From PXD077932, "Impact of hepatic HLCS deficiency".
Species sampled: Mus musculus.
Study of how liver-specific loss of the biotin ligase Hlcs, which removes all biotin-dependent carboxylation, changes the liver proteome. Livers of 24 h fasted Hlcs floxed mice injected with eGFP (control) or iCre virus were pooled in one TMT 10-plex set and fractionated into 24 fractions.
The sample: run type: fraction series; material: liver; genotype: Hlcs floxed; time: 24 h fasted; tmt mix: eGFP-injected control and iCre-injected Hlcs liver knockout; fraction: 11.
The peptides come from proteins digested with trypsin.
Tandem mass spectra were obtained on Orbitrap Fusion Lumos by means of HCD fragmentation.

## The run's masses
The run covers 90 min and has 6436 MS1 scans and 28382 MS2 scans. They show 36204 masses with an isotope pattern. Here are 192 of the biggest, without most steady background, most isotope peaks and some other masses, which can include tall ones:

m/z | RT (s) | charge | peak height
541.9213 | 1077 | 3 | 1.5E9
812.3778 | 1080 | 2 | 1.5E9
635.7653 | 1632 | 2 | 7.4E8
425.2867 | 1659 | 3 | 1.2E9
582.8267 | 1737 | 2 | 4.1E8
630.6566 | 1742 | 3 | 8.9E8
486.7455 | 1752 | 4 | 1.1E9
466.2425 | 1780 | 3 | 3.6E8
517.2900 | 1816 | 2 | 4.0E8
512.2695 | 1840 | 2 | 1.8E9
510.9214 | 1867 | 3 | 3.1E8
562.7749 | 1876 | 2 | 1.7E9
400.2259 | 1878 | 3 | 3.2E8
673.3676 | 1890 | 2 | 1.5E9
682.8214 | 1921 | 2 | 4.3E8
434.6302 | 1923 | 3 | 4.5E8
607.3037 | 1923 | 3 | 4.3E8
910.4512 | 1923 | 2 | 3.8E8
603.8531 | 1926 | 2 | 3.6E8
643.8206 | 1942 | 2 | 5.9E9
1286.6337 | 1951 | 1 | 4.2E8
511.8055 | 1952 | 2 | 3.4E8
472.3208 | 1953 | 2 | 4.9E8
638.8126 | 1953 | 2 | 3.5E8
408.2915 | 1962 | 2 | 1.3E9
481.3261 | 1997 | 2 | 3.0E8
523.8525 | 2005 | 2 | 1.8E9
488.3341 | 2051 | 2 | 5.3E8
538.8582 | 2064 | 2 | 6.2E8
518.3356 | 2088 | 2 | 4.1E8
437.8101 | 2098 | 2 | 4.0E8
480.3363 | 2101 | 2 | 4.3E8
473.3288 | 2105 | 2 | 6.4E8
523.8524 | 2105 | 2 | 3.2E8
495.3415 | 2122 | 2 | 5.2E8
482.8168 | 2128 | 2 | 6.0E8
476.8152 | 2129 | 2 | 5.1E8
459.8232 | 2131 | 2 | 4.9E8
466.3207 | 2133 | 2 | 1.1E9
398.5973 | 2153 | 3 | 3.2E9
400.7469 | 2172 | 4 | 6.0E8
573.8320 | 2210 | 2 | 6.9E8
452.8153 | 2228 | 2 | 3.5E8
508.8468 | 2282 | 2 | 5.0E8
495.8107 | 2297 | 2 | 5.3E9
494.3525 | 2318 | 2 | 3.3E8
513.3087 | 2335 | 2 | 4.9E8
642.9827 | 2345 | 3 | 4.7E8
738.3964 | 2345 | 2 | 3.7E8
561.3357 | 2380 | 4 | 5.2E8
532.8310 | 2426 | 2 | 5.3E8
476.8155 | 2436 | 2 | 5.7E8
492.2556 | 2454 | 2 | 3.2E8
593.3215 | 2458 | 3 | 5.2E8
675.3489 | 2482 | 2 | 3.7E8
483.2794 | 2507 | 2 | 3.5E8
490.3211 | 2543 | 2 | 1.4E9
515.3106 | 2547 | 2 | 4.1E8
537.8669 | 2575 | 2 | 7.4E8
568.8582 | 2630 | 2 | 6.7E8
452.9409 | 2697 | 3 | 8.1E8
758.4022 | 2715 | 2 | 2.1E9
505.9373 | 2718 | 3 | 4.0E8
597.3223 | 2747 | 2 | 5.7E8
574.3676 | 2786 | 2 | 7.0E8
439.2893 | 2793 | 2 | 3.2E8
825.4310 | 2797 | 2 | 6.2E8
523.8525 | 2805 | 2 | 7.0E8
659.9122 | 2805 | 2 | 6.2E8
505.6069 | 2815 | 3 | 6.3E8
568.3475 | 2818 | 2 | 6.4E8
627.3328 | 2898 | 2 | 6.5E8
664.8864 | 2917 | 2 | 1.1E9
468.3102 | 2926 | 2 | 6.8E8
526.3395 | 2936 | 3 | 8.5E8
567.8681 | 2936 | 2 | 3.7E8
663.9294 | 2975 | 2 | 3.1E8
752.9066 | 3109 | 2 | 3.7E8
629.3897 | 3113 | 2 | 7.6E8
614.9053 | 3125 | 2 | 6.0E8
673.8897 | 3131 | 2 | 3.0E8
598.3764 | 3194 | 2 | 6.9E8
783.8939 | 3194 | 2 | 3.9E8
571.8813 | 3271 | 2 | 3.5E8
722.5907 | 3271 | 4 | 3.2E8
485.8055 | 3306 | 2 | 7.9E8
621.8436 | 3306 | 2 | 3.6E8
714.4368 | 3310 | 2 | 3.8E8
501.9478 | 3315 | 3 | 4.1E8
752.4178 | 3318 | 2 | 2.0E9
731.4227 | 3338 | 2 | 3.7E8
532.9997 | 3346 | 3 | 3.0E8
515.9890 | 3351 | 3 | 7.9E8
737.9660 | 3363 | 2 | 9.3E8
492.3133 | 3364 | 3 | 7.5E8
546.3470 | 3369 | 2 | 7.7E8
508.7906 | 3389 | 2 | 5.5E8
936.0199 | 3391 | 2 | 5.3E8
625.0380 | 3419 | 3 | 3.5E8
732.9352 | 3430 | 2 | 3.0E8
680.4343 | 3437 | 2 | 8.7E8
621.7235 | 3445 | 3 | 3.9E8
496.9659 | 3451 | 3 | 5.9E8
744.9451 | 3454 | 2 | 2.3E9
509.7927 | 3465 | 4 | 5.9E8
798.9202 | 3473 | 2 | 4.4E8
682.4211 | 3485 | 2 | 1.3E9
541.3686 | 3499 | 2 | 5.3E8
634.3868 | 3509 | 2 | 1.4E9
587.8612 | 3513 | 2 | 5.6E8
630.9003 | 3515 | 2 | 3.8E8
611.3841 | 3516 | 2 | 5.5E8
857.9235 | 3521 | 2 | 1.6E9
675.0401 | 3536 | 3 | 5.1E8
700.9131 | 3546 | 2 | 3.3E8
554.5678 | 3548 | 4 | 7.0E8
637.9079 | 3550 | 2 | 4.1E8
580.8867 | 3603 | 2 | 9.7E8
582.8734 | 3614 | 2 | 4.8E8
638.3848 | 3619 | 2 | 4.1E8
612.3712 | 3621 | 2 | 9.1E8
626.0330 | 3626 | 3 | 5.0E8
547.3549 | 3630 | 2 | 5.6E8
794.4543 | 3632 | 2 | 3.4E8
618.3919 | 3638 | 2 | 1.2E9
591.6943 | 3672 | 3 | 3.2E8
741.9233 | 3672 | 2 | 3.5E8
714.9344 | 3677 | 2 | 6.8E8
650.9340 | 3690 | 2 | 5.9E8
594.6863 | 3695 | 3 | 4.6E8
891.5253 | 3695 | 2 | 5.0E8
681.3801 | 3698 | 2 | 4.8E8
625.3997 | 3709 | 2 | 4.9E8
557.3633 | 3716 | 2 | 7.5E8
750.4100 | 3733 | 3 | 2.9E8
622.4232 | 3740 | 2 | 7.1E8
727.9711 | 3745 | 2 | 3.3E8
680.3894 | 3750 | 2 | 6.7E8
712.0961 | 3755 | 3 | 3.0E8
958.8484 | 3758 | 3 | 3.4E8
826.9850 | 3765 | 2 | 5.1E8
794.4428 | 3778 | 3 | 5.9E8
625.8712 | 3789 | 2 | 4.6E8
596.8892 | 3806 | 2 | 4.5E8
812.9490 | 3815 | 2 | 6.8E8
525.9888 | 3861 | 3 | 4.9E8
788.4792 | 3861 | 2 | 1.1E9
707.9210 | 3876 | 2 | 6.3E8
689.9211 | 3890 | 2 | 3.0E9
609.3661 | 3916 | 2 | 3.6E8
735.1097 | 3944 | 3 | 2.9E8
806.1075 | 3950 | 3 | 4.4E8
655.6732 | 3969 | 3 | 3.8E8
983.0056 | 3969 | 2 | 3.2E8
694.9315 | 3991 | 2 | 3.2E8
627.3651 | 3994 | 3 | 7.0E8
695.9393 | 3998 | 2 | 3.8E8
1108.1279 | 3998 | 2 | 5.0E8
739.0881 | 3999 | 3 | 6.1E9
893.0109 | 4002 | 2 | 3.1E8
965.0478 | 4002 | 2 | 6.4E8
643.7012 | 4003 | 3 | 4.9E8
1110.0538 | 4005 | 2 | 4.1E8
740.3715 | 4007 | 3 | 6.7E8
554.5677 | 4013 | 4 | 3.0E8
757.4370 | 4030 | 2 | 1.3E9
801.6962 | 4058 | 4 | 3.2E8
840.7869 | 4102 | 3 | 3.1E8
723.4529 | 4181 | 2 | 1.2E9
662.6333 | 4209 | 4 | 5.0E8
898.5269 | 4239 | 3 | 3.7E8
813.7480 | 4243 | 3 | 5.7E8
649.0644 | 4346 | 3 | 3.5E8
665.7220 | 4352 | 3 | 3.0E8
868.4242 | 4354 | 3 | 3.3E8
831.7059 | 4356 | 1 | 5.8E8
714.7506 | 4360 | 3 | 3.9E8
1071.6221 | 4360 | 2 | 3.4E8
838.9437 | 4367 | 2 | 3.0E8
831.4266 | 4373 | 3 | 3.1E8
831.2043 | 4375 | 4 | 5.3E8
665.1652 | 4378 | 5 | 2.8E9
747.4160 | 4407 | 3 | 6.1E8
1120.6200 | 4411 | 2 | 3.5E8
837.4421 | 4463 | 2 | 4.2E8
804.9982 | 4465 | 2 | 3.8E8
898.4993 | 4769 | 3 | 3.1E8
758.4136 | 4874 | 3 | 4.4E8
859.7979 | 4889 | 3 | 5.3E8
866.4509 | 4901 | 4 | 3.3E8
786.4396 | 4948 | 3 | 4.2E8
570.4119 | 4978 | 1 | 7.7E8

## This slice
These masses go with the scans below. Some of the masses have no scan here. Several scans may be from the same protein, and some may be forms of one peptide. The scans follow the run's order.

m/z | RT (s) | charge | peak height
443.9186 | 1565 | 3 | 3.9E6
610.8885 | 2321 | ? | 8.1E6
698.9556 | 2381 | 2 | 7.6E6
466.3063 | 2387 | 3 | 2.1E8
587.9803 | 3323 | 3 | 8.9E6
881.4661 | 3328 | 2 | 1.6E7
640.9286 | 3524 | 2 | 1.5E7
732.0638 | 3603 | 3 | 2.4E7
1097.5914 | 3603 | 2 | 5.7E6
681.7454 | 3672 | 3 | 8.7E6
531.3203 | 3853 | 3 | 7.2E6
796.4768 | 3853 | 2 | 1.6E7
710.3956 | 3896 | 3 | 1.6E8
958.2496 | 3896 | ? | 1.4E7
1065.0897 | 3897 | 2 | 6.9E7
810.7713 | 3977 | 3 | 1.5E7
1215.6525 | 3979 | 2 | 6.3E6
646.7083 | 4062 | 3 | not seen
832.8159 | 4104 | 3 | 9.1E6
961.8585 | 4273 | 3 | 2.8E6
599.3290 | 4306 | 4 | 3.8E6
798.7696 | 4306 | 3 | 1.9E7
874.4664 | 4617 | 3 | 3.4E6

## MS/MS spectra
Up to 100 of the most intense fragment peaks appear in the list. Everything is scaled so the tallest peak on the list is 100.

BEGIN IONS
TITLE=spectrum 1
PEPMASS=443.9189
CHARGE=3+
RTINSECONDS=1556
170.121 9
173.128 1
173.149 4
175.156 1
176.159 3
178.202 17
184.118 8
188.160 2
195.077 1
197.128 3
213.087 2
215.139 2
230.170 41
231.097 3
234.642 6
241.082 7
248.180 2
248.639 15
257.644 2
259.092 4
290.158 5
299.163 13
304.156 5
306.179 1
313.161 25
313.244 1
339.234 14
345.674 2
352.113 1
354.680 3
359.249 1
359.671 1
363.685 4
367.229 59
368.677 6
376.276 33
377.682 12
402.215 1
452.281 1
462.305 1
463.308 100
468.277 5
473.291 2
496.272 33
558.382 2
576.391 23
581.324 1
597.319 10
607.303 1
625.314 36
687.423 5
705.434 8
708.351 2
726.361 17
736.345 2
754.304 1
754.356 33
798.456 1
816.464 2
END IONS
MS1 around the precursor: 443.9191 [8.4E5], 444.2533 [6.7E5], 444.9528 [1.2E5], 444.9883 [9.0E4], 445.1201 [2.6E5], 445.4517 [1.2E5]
Sequences that fit:
- [+229.1629]-HEEELSK[+229.1629] 99%
Protein: NADPH-dependent 3-keto-steroid reductase Hsd3b5 (Hsd3b5, Q61694) (or a close relative)
What each peak is: 376.276 -> y1, 463.308 -> y2, 576.391 -> y3, 705.434 -> y4, 367.229 -> b1, 184.118 -> b1^2+, 496.272 -> b2, 248.639 -> b2^2+, 625.314 -> b3, 313.161 -> b3^2+, 754.356 -> b4, 377.682 -> b4^2+, 359.249 -> y1-17, 558.382 -> y3-18, 687.423 -> y4-18, 816.464 -> y5-18, 607.303 -> b3-18, 304.156 -> b3-18^2+, 736.345 -> b4-18, 368.677 -> b4-18^2+, 339.234 -> a1, 468.277 -> a2, 597.319 -> a3, 726.361 -> a4, 231.097 -> internal-EE-28, 241.082 -> internal-EE-18, 259.092 -> internal-EE, 230.170 -> intact tag

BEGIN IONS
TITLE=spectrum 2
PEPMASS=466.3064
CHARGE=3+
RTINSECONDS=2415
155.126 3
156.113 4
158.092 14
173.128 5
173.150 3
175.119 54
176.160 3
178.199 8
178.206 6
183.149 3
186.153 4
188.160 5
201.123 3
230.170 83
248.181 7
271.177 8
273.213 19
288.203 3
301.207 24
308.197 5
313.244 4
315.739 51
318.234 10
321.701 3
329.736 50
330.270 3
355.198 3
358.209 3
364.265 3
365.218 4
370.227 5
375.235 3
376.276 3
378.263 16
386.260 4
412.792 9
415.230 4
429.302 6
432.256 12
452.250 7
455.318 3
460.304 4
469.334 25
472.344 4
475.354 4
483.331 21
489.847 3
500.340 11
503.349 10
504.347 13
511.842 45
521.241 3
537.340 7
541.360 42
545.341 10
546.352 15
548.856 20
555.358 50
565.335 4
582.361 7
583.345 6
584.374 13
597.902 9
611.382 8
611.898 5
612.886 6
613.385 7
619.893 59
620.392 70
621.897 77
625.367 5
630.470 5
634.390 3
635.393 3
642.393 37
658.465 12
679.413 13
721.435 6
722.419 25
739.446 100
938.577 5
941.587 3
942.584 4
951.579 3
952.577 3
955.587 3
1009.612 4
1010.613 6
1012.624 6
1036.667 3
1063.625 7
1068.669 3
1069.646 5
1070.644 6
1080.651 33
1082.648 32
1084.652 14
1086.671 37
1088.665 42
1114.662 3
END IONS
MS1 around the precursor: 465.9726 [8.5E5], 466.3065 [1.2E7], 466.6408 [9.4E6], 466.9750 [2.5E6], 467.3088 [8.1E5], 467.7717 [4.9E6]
Sequences that fit:
- [+229.1629]-AK[+229.1629]PPLGSLR 99%
Protein: Carboxylesterase 1F (Ces1f, Q91WU0) (or a close relative)
What each peak is: 175.119 -> y1, 288.203 -> y2, 375.235 -> y3, 432.256 -> y4, 545.341 -> y5, 642.393 -> y6, 321.701 -> y6^2+, 739.446 -> y7, 370.227 -> y7^2+, 548.856 -> y8^2+, 301.207 -> b1, 658.465 -> b2, 329.736 -> b2^2+, 378.263 -> b3^2+, 483.331 -> b5^2+, 511.842 -> b6^2+, 555.358 -> b7^2+, 611.898 -> b8^2+, 158.092 -> y1-17, 271.177 -> y2-17, 358.209 -> y3-17, 415.230 -> y4-17, 625.367 -> y6-17, 721.435 -> y7-18, 722.419 -> y7-17, 546.352 -> b7-18^2+, 273.213 -> a1, 630.470 -> a2, 460.304 -> prec-18^3+, 308.197 -> internal-PPL, 355.198 -> internal-PLGS, 365.218 -> internal-PPLG, 452.250 -> internal-PPLGS, 565.335 -> internal-PPLGSL, 230.170 -> intact tag

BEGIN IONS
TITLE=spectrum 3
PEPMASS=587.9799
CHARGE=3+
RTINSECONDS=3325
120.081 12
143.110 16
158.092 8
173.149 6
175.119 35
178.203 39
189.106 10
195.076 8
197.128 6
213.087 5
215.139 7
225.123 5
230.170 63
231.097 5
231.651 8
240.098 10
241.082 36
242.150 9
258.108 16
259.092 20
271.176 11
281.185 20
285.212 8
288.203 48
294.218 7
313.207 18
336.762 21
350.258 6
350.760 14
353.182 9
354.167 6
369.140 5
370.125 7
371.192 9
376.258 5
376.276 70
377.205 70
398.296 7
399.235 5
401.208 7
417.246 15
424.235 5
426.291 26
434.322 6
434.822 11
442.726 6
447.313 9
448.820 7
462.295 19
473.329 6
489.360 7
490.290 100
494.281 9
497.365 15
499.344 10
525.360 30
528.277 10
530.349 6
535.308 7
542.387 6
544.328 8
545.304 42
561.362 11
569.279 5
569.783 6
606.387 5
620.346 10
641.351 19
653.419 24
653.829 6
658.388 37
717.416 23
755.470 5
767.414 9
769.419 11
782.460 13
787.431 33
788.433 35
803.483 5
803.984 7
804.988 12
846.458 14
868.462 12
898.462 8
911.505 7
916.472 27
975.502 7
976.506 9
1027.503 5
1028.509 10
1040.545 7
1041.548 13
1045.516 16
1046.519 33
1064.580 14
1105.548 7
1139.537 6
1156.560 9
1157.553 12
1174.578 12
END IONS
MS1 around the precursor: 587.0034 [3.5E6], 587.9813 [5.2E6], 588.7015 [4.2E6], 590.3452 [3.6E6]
Sequences that fit:
- [+229.1629]-M[+15.9949]LVQEEELQEIR 99%
Protein: NADPH-dependent 3-keto-steroid reductase Hsd3b5 (Hsd3b5, Q61694) (or a close relative)
What each peak is: 175.119 -> y1, 288.203 -> y2, 417.246 -> y3, 545.304 -> y4, 658.388 -> y5, 787.431 -> y6, 916.472 -> y7, 1045.516 -> y8, 377.205 -> b1, 490.290 -> b2, 717.416 -> b4, 846.458 -> b5, 975.502 -> b6, 158.092 -> y1-17, 271.176 -> y2-17, 399.235 -> y3-18, 528.277 -> y4-17, 769.419 -> y6-18, 898.462 -> y7-18, 1027.503 -> y8-18, 426.291 -> b2-64, 525.360 -> b3-64, 653.419 -> b4-64, 782.460 -> b5-64, 911.505 -> b6-64, 1040.545 -> b7-64, 462.295 -> a2, 561.362 -> a3, 353.182 -> internal-ELQ-18, 371.192 -> internal-ELQ, 230.170 -> intact tag

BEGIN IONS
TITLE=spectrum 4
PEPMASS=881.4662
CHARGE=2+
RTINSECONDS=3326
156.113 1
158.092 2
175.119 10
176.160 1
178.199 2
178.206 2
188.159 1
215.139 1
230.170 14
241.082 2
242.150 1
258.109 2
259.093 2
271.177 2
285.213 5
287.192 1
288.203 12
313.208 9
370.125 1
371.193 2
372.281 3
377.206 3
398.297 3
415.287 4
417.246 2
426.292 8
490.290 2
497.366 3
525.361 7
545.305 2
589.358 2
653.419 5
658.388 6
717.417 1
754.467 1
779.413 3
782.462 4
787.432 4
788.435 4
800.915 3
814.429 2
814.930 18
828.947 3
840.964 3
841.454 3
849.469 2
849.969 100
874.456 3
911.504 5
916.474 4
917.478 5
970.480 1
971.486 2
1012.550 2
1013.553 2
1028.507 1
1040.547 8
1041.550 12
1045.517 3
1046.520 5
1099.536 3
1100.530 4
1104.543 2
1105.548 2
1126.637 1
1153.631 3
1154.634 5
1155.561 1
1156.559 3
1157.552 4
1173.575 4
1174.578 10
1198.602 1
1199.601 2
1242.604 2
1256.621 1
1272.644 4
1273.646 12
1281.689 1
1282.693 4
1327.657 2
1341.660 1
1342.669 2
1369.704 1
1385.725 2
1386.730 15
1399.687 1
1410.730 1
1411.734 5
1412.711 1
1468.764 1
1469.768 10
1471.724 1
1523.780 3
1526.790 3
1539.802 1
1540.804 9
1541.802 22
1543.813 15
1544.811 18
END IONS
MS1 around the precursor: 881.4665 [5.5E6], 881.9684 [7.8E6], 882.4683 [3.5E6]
The same neutral mass as scan 3, in a different charge state and at about the same time. The peaks in common include scan 3's y1, y2, y3, y4, y5, y6, y7 and y8.
Sequences that fit:
- [+229.1629]-M[+15.9949]LVQEEELQEIR 99%
Protein: NADPH-dependent 3-keto-steroid reductase Hsd3b5 (Hsd3b5, Q61694) (or a close relative)
What each peak is: 175.119 -> y1, 288.203 -> y2, 417.246 -> y3, 545.305 -> y4, 658.388 -> y5, 787.432 -> y6, 916.474 -> y7, 1045.517 -> y8, 1173.575 -> y9, 1272.644 -> y10, 1385.725 -> y11, 377.206 -> b1, 490.290 -> b2, 589.358 -> b3, 717.417 -> b4, 1104.543 -> b7, 158.092 -> y1-17, 271.177 -> y2-17, 1155.561 -> y9-18, 1156.559 -> y9-17, 426.292 -> b2-64, 525.361 -> b3-64, 653.419 -> b4-64, 782.462 -> b5-64, 911.504 -> b6-64, 1040.547 -> b7-64, 1153.631 -> b8-64, 1281.689 -> b9-64, 1410.730 -> b10-64, 849.469 -> prec-64^2+, 230.170 -> intact tag, 917.478 -> y7 isotope, 1105.548 -> b7 isotope, 1157.552 -> y9-17 isotope

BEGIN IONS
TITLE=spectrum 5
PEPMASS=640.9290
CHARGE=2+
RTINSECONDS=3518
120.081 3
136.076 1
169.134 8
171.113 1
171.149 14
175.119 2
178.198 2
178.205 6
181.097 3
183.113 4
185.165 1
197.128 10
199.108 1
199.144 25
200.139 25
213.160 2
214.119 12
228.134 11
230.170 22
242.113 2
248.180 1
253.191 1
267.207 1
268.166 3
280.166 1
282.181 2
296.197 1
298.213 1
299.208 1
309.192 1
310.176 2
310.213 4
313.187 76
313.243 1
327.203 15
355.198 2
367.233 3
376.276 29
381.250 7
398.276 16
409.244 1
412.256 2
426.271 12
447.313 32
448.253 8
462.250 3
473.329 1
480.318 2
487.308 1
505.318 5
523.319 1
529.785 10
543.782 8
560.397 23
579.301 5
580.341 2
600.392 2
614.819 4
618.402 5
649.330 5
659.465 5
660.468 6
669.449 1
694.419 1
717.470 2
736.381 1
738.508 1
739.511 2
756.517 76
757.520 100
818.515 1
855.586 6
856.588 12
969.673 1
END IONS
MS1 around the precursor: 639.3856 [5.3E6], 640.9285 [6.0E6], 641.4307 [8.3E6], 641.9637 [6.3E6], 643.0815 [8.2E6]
Sequences that fit:
- VVNIVPVIAK[+229.1629] 99%
Protein: Septin-9 (Septin9, Q80UG5)
What each peak is: 376.276 -> y1, 447.313 -> y2, 560.397 -> y3, 659.465 -> y4, 756.517 -> y5, 855.586 -> y6, 199.144 -> b2, 313.187 -> b3, 426.271 -> b4, 409.244 -> b4-17, 171.149 -> a2, 398.276 -> a4, 169.134 -> internal-VP-28, 185.165 -> internal-IV-28, 197.128 -> internal-VP, 200.139 -> internal-NI-28, 213.160 -> internal-IV, 214.119 -> internal-VN, 228.134 -> internal-NI, 296.197 -> internal-VPV, 310.213 -> internal-IVP, 327.203 -> internal-VNI, 381.250 -> internal-PVIA, 230.170 -> intact tag

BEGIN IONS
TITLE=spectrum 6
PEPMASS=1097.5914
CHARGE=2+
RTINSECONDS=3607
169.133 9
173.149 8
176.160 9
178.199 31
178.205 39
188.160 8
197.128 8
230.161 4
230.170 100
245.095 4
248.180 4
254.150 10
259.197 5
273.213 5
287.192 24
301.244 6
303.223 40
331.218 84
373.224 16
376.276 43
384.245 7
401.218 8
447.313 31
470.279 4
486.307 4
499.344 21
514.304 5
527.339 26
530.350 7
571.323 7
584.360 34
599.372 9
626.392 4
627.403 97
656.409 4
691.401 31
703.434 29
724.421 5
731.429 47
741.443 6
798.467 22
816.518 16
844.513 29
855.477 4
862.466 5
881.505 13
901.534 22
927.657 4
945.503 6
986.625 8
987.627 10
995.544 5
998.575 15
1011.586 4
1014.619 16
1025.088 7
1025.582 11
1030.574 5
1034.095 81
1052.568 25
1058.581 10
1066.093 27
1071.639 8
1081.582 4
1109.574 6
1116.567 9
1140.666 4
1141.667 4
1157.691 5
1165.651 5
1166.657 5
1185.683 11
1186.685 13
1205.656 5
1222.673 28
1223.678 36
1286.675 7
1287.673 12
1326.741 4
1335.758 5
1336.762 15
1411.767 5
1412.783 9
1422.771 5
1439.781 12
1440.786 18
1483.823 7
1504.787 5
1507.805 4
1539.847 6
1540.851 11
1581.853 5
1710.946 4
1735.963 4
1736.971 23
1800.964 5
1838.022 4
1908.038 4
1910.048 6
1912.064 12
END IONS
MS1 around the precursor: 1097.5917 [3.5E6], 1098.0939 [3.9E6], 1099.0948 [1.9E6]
Sequences that fit:
- [+229.1629]-TPVGFIGLGNM[+15.9949]GNPM[+15.9949]AK[+229.1629] 99%
Protein: 3-hydroxyisobutyrate dehydrogenase, mitochondrial (Hibadh, Q99L13)
What each peak is: 376.276 -> y1, 447.313 -> y2, 691.401 -> y4, 862.466 -> y6, 331.218 -> b1, 527.339 -> b3, 584.360 -> b4, 731.429 -> b5, 844.513 -> b6, 901.534 -> b7, 1014.619 -> b8, 1071.639 -> b9, 1185.683 -> b10, 530.350 -> y3-64, 627.403 -> y4-64, 741.443 -> y5-64, 798.467 -> y6-64, 945.503 -> y7-64, 1116.567 -> y9-64, 1286.675 -> y11-64, 1439.781 -> b13-64, 303.223 -> a1, 499.344 -> a3, 703.434 -> a5, 816.518 -> a6, 986.625 -> a8, 1157.691 -> a10, 254.150 -> internal-PVG, 401.218 -> internal-PVGF, 514.304 -> internal-PVGFI, 571.323 -> internal-PVGFIG, 230.170 -> intact tag, 987.627 -> a8 isotope, 1186.685 -> b10 isotope, 1440.786 -> b13-64 isotope

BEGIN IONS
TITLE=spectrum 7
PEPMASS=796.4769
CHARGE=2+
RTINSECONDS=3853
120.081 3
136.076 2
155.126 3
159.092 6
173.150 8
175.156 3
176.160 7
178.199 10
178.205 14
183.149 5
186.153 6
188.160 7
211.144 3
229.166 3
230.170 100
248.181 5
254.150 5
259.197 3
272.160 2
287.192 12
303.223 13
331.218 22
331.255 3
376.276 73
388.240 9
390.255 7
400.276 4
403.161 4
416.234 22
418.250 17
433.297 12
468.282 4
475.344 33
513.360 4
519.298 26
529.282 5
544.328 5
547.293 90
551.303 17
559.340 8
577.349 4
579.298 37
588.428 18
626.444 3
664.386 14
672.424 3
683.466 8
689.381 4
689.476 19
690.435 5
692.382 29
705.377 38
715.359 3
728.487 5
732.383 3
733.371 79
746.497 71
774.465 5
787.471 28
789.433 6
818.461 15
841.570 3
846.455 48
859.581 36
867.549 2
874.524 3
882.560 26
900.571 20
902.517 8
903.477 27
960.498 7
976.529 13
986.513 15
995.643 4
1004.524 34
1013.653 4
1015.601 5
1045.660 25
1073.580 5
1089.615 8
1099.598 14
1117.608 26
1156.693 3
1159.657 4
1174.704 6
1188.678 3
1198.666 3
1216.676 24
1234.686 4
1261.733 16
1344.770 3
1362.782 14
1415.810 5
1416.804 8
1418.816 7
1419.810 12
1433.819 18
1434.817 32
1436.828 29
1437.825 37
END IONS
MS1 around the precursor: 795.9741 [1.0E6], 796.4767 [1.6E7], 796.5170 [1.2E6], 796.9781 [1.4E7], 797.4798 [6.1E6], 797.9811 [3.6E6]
Sequences that fit:
- [+229.1629]-TSEWIGTLVK[+229.1629] 99%
Protein: NADPH-dependent 3-keto-steroid reductase Hsd3b5 (Hsd3b5, Q61694)
What each peak is: 376.276 -> y1, 475.344 -> y2, 588.428 -> y3, 689.476 -> y4, 746.497 -> y5, 859.581 -> y6, 1045.660 -> y7, 1174.704 -> y8, 1261.733 -> y9, 331.218 -> b1, 418.250 -> b2, 547.293 -> b3, 733.371 -> b4, 846.455 -> b5, 903.477 -> b6, 1004.524 -> b7, 1117.608 -> b8, 1216.676 -> b9, 728.487 -> y5-18, 841.570 -> y6-18, 1156.693 -> y8-18, 529.282 -> b3-18, 715.359 -> b4-18, 986.513 -> b7-18, 1099.598 -> b8-18, 1198.666 -> b9-18, 303.223 -> a1, 390.255 -> a2, 519.298 -> a3, 705.377 -> a4, 818.461 -> a5, 976.529 -> a7, 1089.615 -> a8, 1188.678 -> a9, 787.471 -> prec-18^2+, 254.150 -> internal-IGT-18, 272.160 -> internal-IGT, 403.161 -> internal-SEW, 159.092 -> imm(W), 230.170 -> intact tag

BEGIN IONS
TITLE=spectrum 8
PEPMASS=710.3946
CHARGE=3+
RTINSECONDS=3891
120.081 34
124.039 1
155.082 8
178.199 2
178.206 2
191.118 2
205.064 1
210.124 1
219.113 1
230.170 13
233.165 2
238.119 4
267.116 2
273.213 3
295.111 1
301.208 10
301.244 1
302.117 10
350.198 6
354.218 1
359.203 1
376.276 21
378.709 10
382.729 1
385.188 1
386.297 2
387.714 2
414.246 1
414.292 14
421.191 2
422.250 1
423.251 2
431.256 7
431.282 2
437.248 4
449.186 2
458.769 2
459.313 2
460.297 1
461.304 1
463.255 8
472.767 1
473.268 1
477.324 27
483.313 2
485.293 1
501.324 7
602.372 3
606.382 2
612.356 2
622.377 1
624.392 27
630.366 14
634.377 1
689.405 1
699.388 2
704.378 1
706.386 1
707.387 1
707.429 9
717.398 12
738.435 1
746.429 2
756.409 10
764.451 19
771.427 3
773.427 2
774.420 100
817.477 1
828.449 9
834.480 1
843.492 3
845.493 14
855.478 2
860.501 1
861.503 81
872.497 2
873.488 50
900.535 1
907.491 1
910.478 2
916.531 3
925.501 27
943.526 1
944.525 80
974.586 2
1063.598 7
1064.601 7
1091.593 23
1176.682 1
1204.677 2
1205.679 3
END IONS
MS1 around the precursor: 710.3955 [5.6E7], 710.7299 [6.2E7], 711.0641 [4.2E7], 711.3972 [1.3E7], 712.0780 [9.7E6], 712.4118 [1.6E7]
Sequences that fit:
- [+229.1629]-AISESGVAFIPGM[+15.9949]FTK[+229.1629] 99%
Protein: Carboxylesterase 1F (Ces1f, Q91WU0)
What each peak is: 376.276 -> y1, 477.324 -> y2, 624.392 -> y3, 771.427 -> y4, 828.449 -> y5, 925.501 -> y6, 463.255 -> y6^2+, 301.208 -> b1, 414.292 -> b2, 501.324 -> b3, 630.366 -> b4, 717.398 -> b5, 774.420 -> b6, 873.488 -> b7, 944.525 -> b8, 1091.593 -> b9, 1204.677 -> b10, 459.313 -> y2-18, 460.297 -> y2-17, 606.382 -> y3-18, 707.429 -> y4-64, 764.451 -> y5-64, 861.503 -> y6-64, 907.491 -> y6-18, 431.256 -> y6-64^2+, 974.586 -> y7-64, 483.313 -> b3-18, 612.356 -> b4-18, 699.388 -> b5-18, 756.409 -> b6-18, 855.478 -> b7-18, 273.213 -> a1, 386.297 -> a2, 602.372 -> a4, 689.405 -> a5, 746.429 -> a6, 845.493 -> a7, 916.531 -> a8, 1063.598 -> a9, 1176.682 -> a10, 155.082 -> internal-PG, 191.118 -> internal-AF-28, 205.064 -> internal-GM[+15.9949], 219.113 -> internal-AF, 267.116 -> internal-M[+15.9949]F-28, 295.111 -> internal-M[+15.9949]F, 302.117 -> internal-PGM[+15.9949], 449.186 -> internal-PGM[+15.9949]F, 120.081 -> imm(F), 230.170 -> intact tag, 1064.601 -> a9 isotope, 1205.679 -> b10 isotope

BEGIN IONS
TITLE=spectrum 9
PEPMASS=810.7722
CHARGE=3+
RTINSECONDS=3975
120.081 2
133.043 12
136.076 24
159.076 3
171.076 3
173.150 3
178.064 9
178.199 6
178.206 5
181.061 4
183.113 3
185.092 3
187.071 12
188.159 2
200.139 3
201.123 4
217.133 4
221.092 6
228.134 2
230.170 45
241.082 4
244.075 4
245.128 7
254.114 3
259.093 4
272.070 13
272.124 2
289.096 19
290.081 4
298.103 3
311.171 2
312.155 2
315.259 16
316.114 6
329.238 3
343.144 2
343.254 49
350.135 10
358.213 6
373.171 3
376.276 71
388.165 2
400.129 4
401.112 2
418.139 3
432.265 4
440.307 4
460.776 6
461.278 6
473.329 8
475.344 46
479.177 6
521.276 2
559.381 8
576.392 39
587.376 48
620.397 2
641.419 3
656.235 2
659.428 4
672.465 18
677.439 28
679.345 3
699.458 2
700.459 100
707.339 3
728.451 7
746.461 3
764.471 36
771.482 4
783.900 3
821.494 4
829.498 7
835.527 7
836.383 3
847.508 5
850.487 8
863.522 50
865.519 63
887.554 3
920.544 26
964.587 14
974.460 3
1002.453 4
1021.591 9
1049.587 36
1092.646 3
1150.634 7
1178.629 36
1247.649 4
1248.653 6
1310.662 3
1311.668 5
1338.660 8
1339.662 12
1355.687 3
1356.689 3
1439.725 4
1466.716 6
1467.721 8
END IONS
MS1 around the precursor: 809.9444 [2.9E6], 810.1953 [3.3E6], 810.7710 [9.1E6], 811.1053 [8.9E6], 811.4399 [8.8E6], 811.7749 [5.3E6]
Sequences that fit:
- [+229.1629]-LPFIYGEEC[+57.0215]QVTSTTVK[+229.1629] 99%
Protein: NADPH-dependent 3-keto-steroid reductase Hsd3b5 (Hsd3b5, Q61694)
What each peak is: 376.276 -> y1, 475.344 -> y2, 576.392 -> y3, 677.439 -> y4, 764.471 -> y5, 865.519 -> y6, 964.587 -> y7, 1092.646 -> y8, 343.254 -> b1, 440.307 -> b2, 587.376 -> b3, 700.459 -> b4, 863.522 -> b5, 920.544 -> b6, 1049.587 -> b7, 1178.629 -> b8, 1338.660 -> b9, 1466.716 -> b10, 659.428 -> y4-18, 746.461 -> y5-18, 847.508 -> y6-18, 315.259 -> a1, 559.381 -> a3, 672.465 -> a4, 835.527 -> a5, 1021.591 -> a7, 1150.634 -> a8, 1310.662 -> a9, 159.076 -> internal-GE-28, 183.113 -> internal-VT-18, 187.071 -> internal-GE, 200.139 -> internal-QV-28, 201.123 -> internal-VT, 217.133 -> internal-PF-28, 221.092 -> internal-YG, 228.134 -> internal-QV, 241.082 -> internal-EE-18, 245.128 -> internal-PF, 259.093 -> internal-EE, 272.070 -> internal-EC[+57.0215]-18, 289.096 -> internal-C[+57.0215]Q, 290.081 -> internal-EC[+57.0215], 298.103 -> internal-GEE-18, 316.114 -> internal-GEE, 350.135 -> internal-YGE, 358.213 -> internal-PFI, 388.165 -> internal-C[+57.0215]QV, 400.129 -> internal-EC[+57.0215]Q-18, 418.139 -> internal-EC[+57.0215]Q, 479.177 -> internal-YGEE, 521.276 -> internal-PFIY, 707.339 -> internal-PFIYGE, 120.081 -> imm(F), 133.043 -> imm(C(cam)), 136.076 -> imm(Y), 230.170 -> intact tag, 1339.662 -> b9 isotope, 1467.721 -> b10 isotope

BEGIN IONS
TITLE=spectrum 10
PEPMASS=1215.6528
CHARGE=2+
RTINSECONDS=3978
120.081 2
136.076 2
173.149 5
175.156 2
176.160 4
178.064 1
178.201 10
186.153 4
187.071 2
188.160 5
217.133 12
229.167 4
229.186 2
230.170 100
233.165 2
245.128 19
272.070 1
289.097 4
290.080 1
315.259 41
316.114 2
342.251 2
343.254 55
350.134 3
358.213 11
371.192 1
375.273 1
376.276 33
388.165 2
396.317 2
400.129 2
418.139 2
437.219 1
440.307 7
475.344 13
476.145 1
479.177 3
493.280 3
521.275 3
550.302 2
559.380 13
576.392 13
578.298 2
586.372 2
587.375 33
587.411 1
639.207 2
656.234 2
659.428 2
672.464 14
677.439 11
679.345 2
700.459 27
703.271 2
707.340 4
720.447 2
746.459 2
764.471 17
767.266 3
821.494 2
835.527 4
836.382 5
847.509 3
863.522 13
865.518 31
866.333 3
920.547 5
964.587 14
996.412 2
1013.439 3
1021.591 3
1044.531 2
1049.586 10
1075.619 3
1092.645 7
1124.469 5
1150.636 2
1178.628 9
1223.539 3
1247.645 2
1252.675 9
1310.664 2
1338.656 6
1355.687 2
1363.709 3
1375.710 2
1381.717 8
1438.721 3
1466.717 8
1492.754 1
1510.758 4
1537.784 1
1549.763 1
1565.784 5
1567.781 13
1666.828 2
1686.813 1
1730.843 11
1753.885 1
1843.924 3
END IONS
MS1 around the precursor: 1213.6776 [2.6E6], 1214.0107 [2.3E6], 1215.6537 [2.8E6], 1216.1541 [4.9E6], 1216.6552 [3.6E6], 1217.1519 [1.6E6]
Same neutral mass as scan 9, at another charge and at about the same time. Recurring here: that scan's y1, y2, y3, y4, y5, y6, y7 and y8.
Sequences that fit:
- [+229.1629]-LPFIYGEEC[+57.0215]QVTSTTVK[+229.1629] 99%
Protein: NADPH-dependent 3-keto-steroid reductase Hsd3b5 (Hsd3b5, Q61694)
What each peak is: 376.276 -> y1, 475.344 -> y2, 576.392 -> y3, 677.439 -> y4, 764.471 -> y5, 865.518 -> y6, 964.587 -> y7, 1092.645 -> y8, 1252.675 -> y9, 1381.717 -> y10, 1510.758 -> y11, 1567.781 -> y12, 1730.843 -> y13, 1843.924 -> y14, 1044.531 -> y16^2+, 343.254 -> b1, 440.307 -> b2, 587.375 -> b3, 700.459 -> b4, 863.522 -> b5, 920.547 -> b6, 1049.586 -> b7, 1178.628 -> b8, 1338.656 -> b9, 1466.717 -> b10, 1565.784 -> b11, 1666.828 -> b12, 659.428 -> y4-18, 746.459 -> y5-18, 847.509 -> y6-18, 1075.619 -> y8-17, 1363.709 -> y10-18, 1492.754 -> y11-18, 1549.763 -> y12-18, 315.259 -> a1, 559.380 -> a3, 672.464 -> a4, 835.527 -> a5, 1021.591 -> a7, 1150.636 -> a8, 1310.664 -> a9, 1438.721 -> a10, 1537.784 -> a11, 187.071 -> internal-GE, 217.133 -> internal-PF-28, 245.128 -> internal-PF, 272.070 -> internal-EC[+57.0215]-18, 289.097 -> internal-C[+57.0215]Q, 290.080 -> internal-EC[+57.0215], 316.114 -> internal-GEE, 350.134 -> internal-YGE, 358.213 -> internal-PFI, 388.165 -> internal-C[+57.0215]QV, 400.129 -> internal-EC[+57.0215]Q-18, 418.139 -> internal-EC[+57.0215]Q, 476.145 -> internal-GEEC[+57.0215], 479.177 -> internal-YGEE, 521.275 -> internal-PFIY, 578.298 -> internal-PFIYG, 707.340 -> internal-PFIYGE, 120.081 -> imm(F), 136.076 -> imm(Y), 230.170 -> intact tag

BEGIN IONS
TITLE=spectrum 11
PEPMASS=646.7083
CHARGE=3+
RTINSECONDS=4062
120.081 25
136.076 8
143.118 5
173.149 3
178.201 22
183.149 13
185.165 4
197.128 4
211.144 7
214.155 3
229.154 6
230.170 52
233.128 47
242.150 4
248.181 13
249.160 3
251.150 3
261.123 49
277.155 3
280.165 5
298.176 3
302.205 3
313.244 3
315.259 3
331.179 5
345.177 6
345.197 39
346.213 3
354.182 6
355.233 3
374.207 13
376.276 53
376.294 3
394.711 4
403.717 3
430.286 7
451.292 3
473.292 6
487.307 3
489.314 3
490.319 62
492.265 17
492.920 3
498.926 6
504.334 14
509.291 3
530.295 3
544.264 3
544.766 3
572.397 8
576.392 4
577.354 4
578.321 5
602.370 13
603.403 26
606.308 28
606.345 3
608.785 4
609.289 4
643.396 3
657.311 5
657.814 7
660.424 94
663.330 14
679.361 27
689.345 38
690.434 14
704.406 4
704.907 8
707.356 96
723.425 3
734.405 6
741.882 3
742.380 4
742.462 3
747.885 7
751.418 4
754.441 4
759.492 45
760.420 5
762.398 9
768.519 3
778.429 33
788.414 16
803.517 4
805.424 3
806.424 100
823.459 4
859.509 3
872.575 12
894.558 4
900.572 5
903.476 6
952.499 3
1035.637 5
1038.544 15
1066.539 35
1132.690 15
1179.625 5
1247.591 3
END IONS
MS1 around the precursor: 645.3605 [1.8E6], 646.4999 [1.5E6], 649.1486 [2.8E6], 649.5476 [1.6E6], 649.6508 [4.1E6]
Sequences that fit:
- [+229.1629]-N[+0.9840]FNTVPYIVGINK[+229.1629] 99%
Protein: Carboxylesterase 1F (Ces1f, Q91WU0) (or a close relative)
What each peak is: 376.276 -> y1, 490.319 -> y2, 603.403 -> y3, 302.205 -> y3^2+, 660.424 -> y4, 759.492 -> y5, 872.575 -> y6, 1035.637 -> y7, 1132.690 -> y8, 345.197 -> b1, 492.265 -> b2, 606.308 -> b3, 707.356 -> b4, 806.424 -> b5, 903.476 -> b6, 1066.539 -> b7, 1179.625 -> b8, 473.292 -> y2-17, 643.396 -> y4-17, 742.462 -> y5-17, 689.345 -> b4-18, 788.414 -> b5-18, 679.361 -> a4, 778.429 -> a5, 1038.544 -> a7, 197.128 -> internal-VP, 233.128 -> internal-PY-28, 249.160 -> internal-YI-28, 261.123 -> internal-PY, 277.155 -> internal-YI, 280.165 -> internal-TVP-18, 298.176 -> internal-TVP, 374.207 -> internal-PYI, 530.295 -> internal-PYIVG, 120.081 -> imm(F), 136.076 -> imm(Y), 230.170 -> intact tag

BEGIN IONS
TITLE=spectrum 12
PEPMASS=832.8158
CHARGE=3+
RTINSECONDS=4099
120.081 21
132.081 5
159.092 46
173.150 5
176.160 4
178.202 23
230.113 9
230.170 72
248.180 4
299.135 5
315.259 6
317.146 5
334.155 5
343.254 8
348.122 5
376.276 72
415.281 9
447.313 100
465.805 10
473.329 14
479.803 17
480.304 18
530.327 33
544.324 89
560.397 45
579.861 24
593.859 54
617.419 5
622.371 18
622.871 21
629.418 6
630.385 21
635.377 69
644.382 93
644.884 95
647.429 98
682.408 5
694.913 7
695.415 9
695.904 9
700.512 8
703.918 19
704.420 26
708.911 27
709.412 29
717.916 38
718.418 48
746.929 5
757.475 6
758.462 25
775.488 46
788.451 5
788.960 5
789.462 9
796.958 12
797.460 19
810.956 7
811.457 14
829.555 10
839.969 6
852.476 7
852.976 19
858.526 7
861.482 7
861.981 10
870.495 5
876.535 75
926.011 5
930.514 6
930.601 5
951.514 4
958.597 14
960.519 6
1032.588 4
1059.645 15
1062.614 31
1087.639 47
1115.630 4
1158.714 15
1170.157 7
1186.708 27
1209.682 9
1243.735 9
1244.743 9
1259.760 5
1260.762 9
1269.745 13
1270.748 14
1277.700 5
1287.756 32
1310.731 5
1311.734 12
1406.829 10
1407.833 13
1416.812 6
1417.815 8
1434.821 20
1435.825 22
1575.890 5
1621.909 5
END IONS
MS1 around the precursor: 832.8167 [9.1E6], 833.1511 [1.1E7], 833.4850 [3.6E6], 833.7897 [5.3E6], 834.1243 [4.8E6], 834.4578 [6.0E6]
Sequences that fit:
- [+229.1629]-LK[+229.1629]EEEVTFWTQSLAK[+229.1629] 99%
Protein: Carboxylesterase 1F (Ces1f, Q91WU0)
What each peak is: 376.276 -> y1, 447.313 -> y2, 560.397 -> y3, 647.429 -> y4, 775.488 -> y5, 876.535 -> y6, 1062.614 -> y7, 1209.682 -> y8, 1310.731 -> y9, 343.254 -> b1, 700.512 -> b2, 829.555 -> b3, 415.281 -> b3^2+, 958.597 -> b4, 479.803 -> b4^2+, 1087.639 -> b5, 544.324 -> b5^2+, 1186.708 -> b6, 593.859 -> b6^2+, 1287.756 -> b7, 644.382 -> b7^2+, 1434.821 -> b8, 717.916 -> b8^2+, 810.956 -> b9^2+, 861.482 -> b10^2+, 629.418 -> y4-18, 757.475 -> y5-18, 758.462 -> y5-17, 858.526 -> y6-18, 1269.745 -> b7-18, 635.377 -> b7-18^2+, 1416.812 -> b8-18, 708.911 -> b8-18^2+, 852.476 -> b10-18^2+, 960.519 -> b12-17^2+, 315.259 -> a1, 930.601 -> a4, 1059.645 -> a5, 1158.714 -> a6, 1259.760 -> a7, 1406.829 -> a8, 230.113 -> internal-TQ, 299.135 -> internal-TQS-18, 317.146 -> internal-TQS, 334.155 -> internal-FW, 120.081 -> imm(F), 159.092 -> imm(W), 230.170 -> intact tag, 480.304 -> b4^2+ isotope, 644.884 -> b7^2+ isotope, 709.412 -> b8-18^2+ isotope, 718.418 -> b8^2+ isotope, 861.981 -> b10^2+ isotope, 1270.748 -> b7-18 isotope, 1407.833 -> a8 isotope, 1417.815 -> b8-18 isotope, 1435.825 -> b8 isotope

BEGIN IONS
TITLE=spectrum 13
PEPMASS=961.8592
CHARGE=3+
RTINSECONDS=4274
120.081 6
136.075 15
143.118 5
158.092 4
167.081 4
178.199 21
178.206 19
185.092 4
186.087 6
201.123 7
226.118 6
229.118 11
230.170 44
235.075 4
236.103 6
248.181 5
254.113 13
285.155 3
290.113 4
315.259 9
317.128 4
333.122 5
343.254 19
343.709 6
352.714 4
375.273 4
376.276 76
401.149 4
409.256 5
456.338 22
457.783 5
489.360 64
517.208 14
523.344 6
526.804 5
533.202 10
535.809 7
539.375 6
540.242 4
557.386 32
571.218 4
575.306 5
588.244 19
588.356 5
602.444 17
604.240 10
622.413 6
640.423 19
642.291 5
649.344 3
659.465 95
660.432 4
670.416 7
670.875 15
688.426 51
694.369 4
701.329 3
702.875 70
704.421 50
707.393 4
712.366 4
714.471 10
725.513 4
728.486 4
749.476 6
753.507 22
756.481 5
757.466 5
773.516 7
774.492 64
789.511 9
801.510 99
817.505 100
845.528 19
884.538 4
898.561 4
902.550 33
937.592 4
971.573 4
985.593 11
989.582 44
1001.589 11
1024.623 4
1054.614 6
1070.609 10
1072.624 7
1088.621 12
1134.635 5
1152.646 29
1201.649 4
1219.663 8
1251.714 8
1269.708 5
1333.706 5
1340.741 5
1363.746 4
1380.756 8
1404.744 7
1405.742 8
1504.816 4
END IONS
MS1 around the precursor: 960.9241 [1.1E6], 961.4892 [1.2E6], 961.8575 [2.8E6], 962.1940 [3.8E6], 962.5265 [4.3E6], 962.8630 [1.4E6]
Sequences that fit:
- [+229.1629]-IITMLPSSM[+15.9949]NAVEVYSGAN[+0.9840]GILK[+229.1629] 60%
- [+229.1629]-IITM[+15.9949]LPSSMNAVEVYSGAN[+0.9840]GILK[+229.1629] 35%
Protein: 3-hydroxyisobutyrate dehydrogenase, mitochondrial (Hibadh, Q99L13)
What each peak is (best match): 376.276 -> y1, 489.360 -> y2, 602.444 -> y3, 659.465 -> y4, 774.492 -> y5, 845.528 -> y6, 902.550 -> y7, 989.582 -> y8, 1152.646 -> y9, 1251.714 -> y10, 1380.756 -> y11, 343.254 -> b1, 456.338 -> b2, 557.386 -> b3, 688.426 -> b4, 801.510 -> b5, 898.561 -> b6, 985.593 -> b7, 1072.624 -> b8, 1219.663 -> b9, 1333.706 -> b10, 1404.744 -> b11, 757.466 -> y5-17, 971.573 -> y8-18, 1134.635 -> y9-18, 539.375 -> b3-18, 670.416 -> b4-18, 1054.614 -> b8-18, 1201.649 -> b9-18, 1269.708 -> b10-64, 1340.741 -> b11-64, 315.259 -> a1, 660.432 -> a4, 773.516 -> a5, 158.092 -> internal-NA-28, 167.081 -> internal-PS-18, 185.092 -> internal-PS, 186.087 -> internal-NA, 201.123 -> internal-VE-28, 229.118 -> internal-VE, 235.075 -> internal-SM[+15.9949], 285.155 -> internal-NAV, 333.122 -> internal-M[+15.9949]NA, 533.202 -> internal-PSSM[+15.9949]N, 604.240 -> internal-PSSM[+15.9949]NA, 136.075 -> imm(Y), 230.170 -> intact tag, 1405.742 -> b11 isotope

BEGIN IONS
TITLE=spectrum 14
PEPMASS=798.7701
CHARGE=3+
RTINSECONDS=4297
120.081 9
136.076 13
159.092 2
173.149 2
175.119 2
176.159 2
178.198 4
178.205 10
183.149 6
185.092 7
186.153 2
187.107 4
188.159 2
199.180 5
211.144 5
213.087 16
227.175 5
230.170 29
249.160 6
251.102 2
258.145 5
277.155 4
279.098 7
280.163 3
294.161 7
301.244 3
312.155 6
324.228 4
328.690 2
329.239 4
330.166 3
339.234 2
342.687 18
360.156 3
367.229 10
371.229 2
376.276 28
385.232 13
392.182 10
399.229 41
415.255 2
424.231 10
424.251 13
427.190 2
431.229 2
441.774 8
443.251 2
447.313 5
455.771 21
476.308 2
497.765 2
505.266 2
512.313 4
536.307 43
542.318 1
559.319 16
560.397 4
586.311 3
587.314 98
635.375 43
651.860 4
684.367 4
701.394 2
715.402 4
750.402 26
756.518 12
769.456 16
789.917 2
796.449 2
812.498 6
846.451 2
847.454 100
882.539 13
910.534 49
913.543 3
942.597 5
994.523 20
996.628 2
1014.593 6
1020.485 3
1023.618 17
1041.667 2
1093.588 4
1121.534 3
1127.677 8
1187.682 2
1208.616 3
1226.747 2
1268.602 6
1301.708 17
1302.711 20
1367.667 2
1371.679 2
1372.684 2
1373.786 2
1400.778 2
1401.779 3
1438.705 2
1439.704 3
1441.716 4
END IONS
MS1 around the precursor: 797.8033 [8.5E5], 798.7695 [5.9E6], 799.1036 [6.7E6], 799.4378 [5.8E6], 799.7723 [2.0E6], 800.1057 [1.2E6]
Sequences that fit:
- [+229.1629]-HGYPLILYDVFPDVC[+57.0215]K[+229.1629] 99%
Protein: 3-hydroxyisobutyrate dehydrogenase, mitochondrial (Hibadh, Q99L13)
What each peak is: 376.276 -> y1, 536.307 -> y2, 635.375 -> y3, 750.402 -> y4, 847.454 -> y5, 424.231 -> y5^2+, 994.523 -> y6, 497.765 -> y6^2+, 1093.588 -> y7, 1208.616 -> y8, 1371.679 -> y9, 367.229 -> b1, 424.251 -> b2, 587.314 -> b3, 294.161 -> b3^2+, 684.367 -> b4, 342.687 -> b4^2+, 399.229 -> b5^2+, 910.534 -> b6, 455.771 -> b6^2+, 1023.618 -> b7, 512.313 -> b7^2+, 1301.708 -> b9, 1400.778 -> b10, 339.234 -> a1, 559.319 -> a3, 882.539 -> a6, 183.149 -> internal-PL-28, 185.092 -> internal-PD-28, 199.180 -> internal-LI-28, 211.144 -> internal-PL, 213.087 -> internal-PD, 227.175 -> internal-LI, 249.160 -> internal-LY-28, 251.102 -> internal-YD-28, 277.155 -> internal-LY, 279.098 -> internal-YD, 312.155 -> internal-PDV, 324.228 -> internal-PLI, 360.156 -> internal-FPD, 392.182 -> internal-LYD, 431.229 -> internal-GYPL, 505.266 -> internal-ILYD, 715.402 -> internal-PLILYD, 120.081 -> imm(F), 136.076 -> imm(Y), 230.170 -> intact tag, 1302.711 -> b9 isotope, 1372.684 -> y9 isotope, 1401.779 -> b10 isotope

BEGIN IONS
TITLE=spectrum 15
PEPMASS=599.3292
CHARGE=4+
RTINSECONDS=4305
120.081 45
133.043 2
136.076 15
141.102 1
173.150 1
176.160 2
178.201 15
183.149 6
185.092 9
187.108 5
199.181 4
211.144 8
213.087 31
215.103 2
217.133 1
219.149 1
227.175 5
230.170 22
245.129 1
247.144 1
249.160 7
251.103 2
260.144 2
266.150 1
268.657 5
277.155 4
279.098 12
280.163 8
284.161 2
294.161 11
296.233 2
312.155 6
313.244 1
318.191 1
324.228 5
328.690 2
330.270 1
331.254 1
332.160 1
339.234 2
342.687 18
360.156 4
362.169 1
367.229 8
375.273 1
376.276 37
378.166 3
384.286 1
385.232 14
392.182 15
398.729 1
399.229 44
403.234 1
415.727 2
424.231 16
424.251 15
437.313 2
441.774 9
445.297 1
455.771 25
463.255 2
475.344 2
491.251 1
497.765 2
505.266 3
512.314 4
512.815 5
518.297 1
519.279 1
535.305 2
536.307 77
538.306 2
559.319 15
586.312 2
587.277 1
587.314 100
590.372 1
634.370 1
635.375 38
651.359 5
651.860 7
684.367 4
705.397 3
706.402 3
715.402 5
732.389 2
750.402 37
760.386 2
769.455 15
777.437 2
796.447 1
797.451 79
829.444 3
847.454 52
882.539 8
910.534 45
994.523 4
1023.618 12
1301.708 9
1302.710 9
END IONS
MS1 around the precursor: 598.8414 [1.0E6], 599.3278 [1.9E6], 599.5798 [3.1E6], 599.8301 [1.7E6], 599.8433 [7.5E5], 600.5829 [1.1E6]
The same neutral mass as scan 14, at another charge and at about the same time. Recurring here: scan 14's y1, y2, y3, y4, y5, y5^2+, y6 and y6^2+.
Sequences that fit:
- [+229.1629]-HGYPLILYDVFPDVC[+57.0215]K[+229.1629] 99%
Protein: 3-hydroxyisobutyrate dehydrogenase, mitochondrial (Hibadh, Q99L13)
What each peak is: 376.276 -> y1, 536.307 -> y2, 268.657 -> y2^2+, 635.375 -> y3, 318.191 -> y3^2+, 750.402 -> y4, 847.454 -> y5, 424.231 -> y5^2+, 994.523 -> y6, 497.765 -> y6^2+, 367.229 -> b1, 424.251 -> b2, 587.314 -> b3, 294.161 -> b3^2+, 684.367 -> b4, 342.687 -> b4^2+, 797.451 -> b5, 399.229 -> b5^2+, 910.534 -> b6, 455.771 -> b6^2+, 1023.618 -> b7, 512.314 -> b7^2+, 1301.708 -> b9, 651.359 -> b9^2+, 518.297 -> y2-18, 519.279 -> y2-17, 260.144 -> y2-17^2+, 732.389 -> y4-18, 829.444 -> y5-18, 339.234 -> a1, 559.319 -> a3, 769.455 -> a5, 882.539 -> a6, 183.149 -> internal-PL-28, 185.092 -> internal-PD-28, 187.108 -> internal-DV-28, 199.181 -> internal-LI-28, 211.144 -> internal-PL, 213.087 -> internal-PD, 215.103 -> internal-DV, 217.133 -> internal-FP-28, 219.149 -> internal-VF-28, 227.175 -> internal-LI, 245.129 -> internal-FP, 247.144 -> internal-VF, 249.160 -> internal-LY-28, 251.103 -> internal-YD-28, 277.155 -> internal-LY, 279.098 -> internal-YD, 312.155 -> internal-PDV, 324.228 -> internal-PLI, 360.156 -> internal-FPD, 362.169 -> internal-DVF, 378.166 -> internal-YDV, 392.182 -> internal-LYD, 437.313 -> internal-PLIL, 491.251 -> internal-LYDV, 505.266 -> internal-ILYD, 715.402 -> internal-PLILYD, 120.081 -> imm(F), 133.043 -> imm(C(cam)), 136.076 -> imm(Y), 230.170 -> intact tag, 512.815 -> b7^2+ isotope, 651.860 -> b9^2+ isotope, 1302.710 -> b9 isotope

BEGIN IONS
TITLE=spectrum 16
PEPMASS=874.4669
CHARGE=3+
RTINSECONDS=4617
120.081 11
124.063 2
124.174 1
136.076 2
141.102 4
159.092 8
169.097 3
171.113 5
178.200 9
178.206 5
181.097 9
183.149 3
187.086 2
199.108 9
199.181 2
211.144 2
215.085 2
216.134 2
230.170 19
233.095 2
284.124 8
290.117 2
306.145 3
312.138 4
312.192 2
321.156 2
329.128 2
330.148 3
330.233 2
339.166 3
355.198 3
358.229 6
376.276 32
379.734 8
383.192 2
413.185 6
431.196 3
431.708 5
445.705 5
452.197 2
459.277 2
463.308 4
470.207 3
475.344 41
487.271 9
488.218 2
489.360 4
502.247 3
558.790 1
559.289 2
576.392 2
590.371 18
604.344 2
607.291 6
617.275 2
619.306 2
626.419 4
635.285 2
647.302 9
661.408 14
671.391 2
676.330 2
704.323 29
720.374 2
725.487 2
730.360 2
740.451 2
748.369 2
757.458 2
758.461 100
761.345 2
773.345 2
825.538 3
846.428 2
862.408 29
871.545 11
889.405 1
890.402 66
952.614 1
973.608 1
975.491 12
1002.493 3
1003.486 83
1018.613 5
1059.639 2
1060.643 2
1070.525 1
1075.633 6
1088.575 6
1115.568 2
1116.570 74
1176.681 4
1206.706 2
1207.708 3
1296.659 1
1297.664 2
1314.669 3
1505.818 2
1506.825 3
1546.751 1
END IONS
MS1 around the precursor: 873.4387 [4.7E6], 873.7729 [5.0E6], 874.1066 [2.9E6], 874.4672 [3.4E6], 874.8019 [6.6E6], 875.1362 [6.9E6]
Sequences that fit:
- [+229.1629]-QEC[+57.0215]GWLLPTMTGFLPADVK[+229.1629] 99%
Protein: Carboxylesterase 1F (Ces1f, Q91WU0)
What each peak is: 376.276 -> y1, 475.344 -> y2, 590.371 -> y3, 661.408 -> y4, 758.461 -> y5, 379.734 -> y5^2+, 871.545 -> y6, 1018.613 -> y7, 1075.633 -> y8, 1176.681 -> y9, 1505.818 -> y12, 358.229 -> b1, 487.271 -> b2, 647.302 -> b3, 704.323 -> b4, 890.402 -> b5, 1003.486 -> b6, 1116.570 -> b7, 1314.669 -> b9, 1546.751 -> b11, 740.451 -> y5-18, 1296.659 -> b9-18, 330.233 -> a1, 459.277 -> a2, 619.306 -> a3, 676.330 -> a4, 862.408 -> a5, 975.491 -> a6, 1088.575 -> a7, 141.102 -> internal-PA-28, 169.097 -> internal-PA, 171.113 -> internal-PT-28, 181.097 -> internal-PT-18, 183.149 -> internal-LP-28, 199.108 -> internal-PT, 211.144 -> internal-LP, 215.085 -> internal-TM-18, 233.095 -> internal-TM, 284.124 -> internal-PAD, 290.117 -> internal-MTG, 306.145 -> internal-TGF, 312.138 -> internal-PTM-18, 312.192 -> internal-LPT, 330.148 -> internal-PTM, 383.192 -> internal-PADV, 431.196 -> internal-PTMT, 488.218 -> internal-PTMTG, 635.285 -> internal-PTMTGF, 120.081 -> imm(F), 159.092 -> imm(W), 230.170 -> intact tag, 1297.664 -> b9-18 isotope, 1506.825 -> y12 isotope

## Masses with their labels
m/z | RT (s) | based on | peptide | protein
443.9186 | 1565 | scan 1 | [+229.1629]-HEEELSK[+229.1629] | Hsd3b5 (or a close relative)
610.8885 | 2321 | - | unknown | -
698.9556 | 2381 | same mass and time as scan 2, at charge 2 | [+229.1629]-AK[+229.1629]PPLGSLR | Ces1f (or a close relative)
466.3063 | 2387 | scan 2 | [+229.1629]-AK[+229.1629]PPLGSLR | Ces1f (or a close relative)
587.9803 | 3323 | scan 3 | [+229.1629]-M[+15.9949]LVQEEELQEIR | Hsd3b5 (or a close relative)
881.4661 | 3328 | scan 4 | [+229.1629]-M[+15.9949]LVQEEELQEIR | Hsd3b5 (or a close relative)
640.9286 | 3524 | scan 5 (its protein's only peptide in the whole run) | VVNIVPVIAK[+229.1629] | Septin9 (rests on one peptide)
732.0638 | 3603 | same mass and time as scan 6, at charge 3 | [+229.1629]-TPVGFIGLGNM[+15.9949]GNPM[+15.9949]AK[+229.1629] | Hibadh
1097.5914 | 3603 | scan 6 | [+229.1629]-TPVGFIGLGNM[+15.9949]GNPM[+15.9949]AK[+229.1629] | Hibadh
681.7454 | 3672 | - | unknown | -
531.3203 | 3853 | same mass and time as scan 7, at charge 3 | [+229.1629]-TSEWIGTLVK[+229.1629] | Hsd3b5
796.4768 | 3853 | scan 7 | [+229.1629]-TSEWIGTLVK[+229.1629] | Hsd3b5
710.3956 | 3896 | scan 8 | [+229.1629]-AISESGVAFIPGM[+15.9949]FTK[+229.1629] | Ces1f
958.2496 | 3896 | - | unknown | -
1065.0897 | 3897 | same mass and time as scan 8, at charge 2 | [+229.1629]-AISESGVAFIPGM[+15.9949]FTK[+229.1629] | Ces1f
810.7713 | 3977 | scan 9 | [+229.1629]-LPFIYGEEC[+57.0215]QVTSTTVK[+229.1629] | Hsd3b5
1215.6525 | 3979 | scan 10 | [+229.1629]-LPFIYGEEC[+57.0215]QVTSTTVK[+229.1629] | Hsd3b5
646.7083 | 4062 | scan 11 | [+229.1629]-N[+0.9840]FNTVPYIVGINK[+229.1629] | Ces1f (or a close relative)
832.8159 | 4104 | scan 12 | [+229.1629]-LK[+229.1629]EEEVTFWTQSLAK[+229.1629] | Ces1f
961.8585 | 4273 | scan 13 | [+229.1629]-IITMLPSSM[+15.9949]NAVEVYSGAN[+0.9840]GILK[+229.1629] (site uncertain) | Hibadh
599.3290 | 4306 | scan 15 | [+229.1629]-HGYPLILYDVFPDVC[+57.0215]K[+229.1629] | Hibadh
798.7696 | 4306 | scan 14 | [+229.1629]-HGYPLILYDVFPDVC[+57.0215]K[+229.1629] | Hibadh
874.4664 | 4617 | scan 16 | [+229.1629]-QEC[+57.0215]GWLLPTMTGFLPADVK[+229.1629] | Ces1f

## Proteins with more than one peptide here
- Scans 1, 3, 4, 7, 9 and 10: 4 peptides of NADPH-dependent 3-keto-steroid reductase Hsd3b5 (Hsd3b5, Q61694). These scans cover residues 22-33, 43-49, 187-203 and 353-362 of its 373 residues. 2 of the peptides could also come from a close relative.
- Scans 2, 8, 11, 12 and 16: 5 peptides of Carboxylesterase 1F (Ces1f, Q91WU0). These scans cover residues 56-64, 243-258, 339-370 and 537-551 of its 561 residues. 2 of the peptides could also come from a close relative.
- Scans 6, 13, 14 and 15: 3 peptides of 3-hydroxyisobutyrate dehydrogenase, mitochondrial (Hibadh, Q99L13). These scans cover residues 39-55, 60-75 and 98-120 of its 335 residues.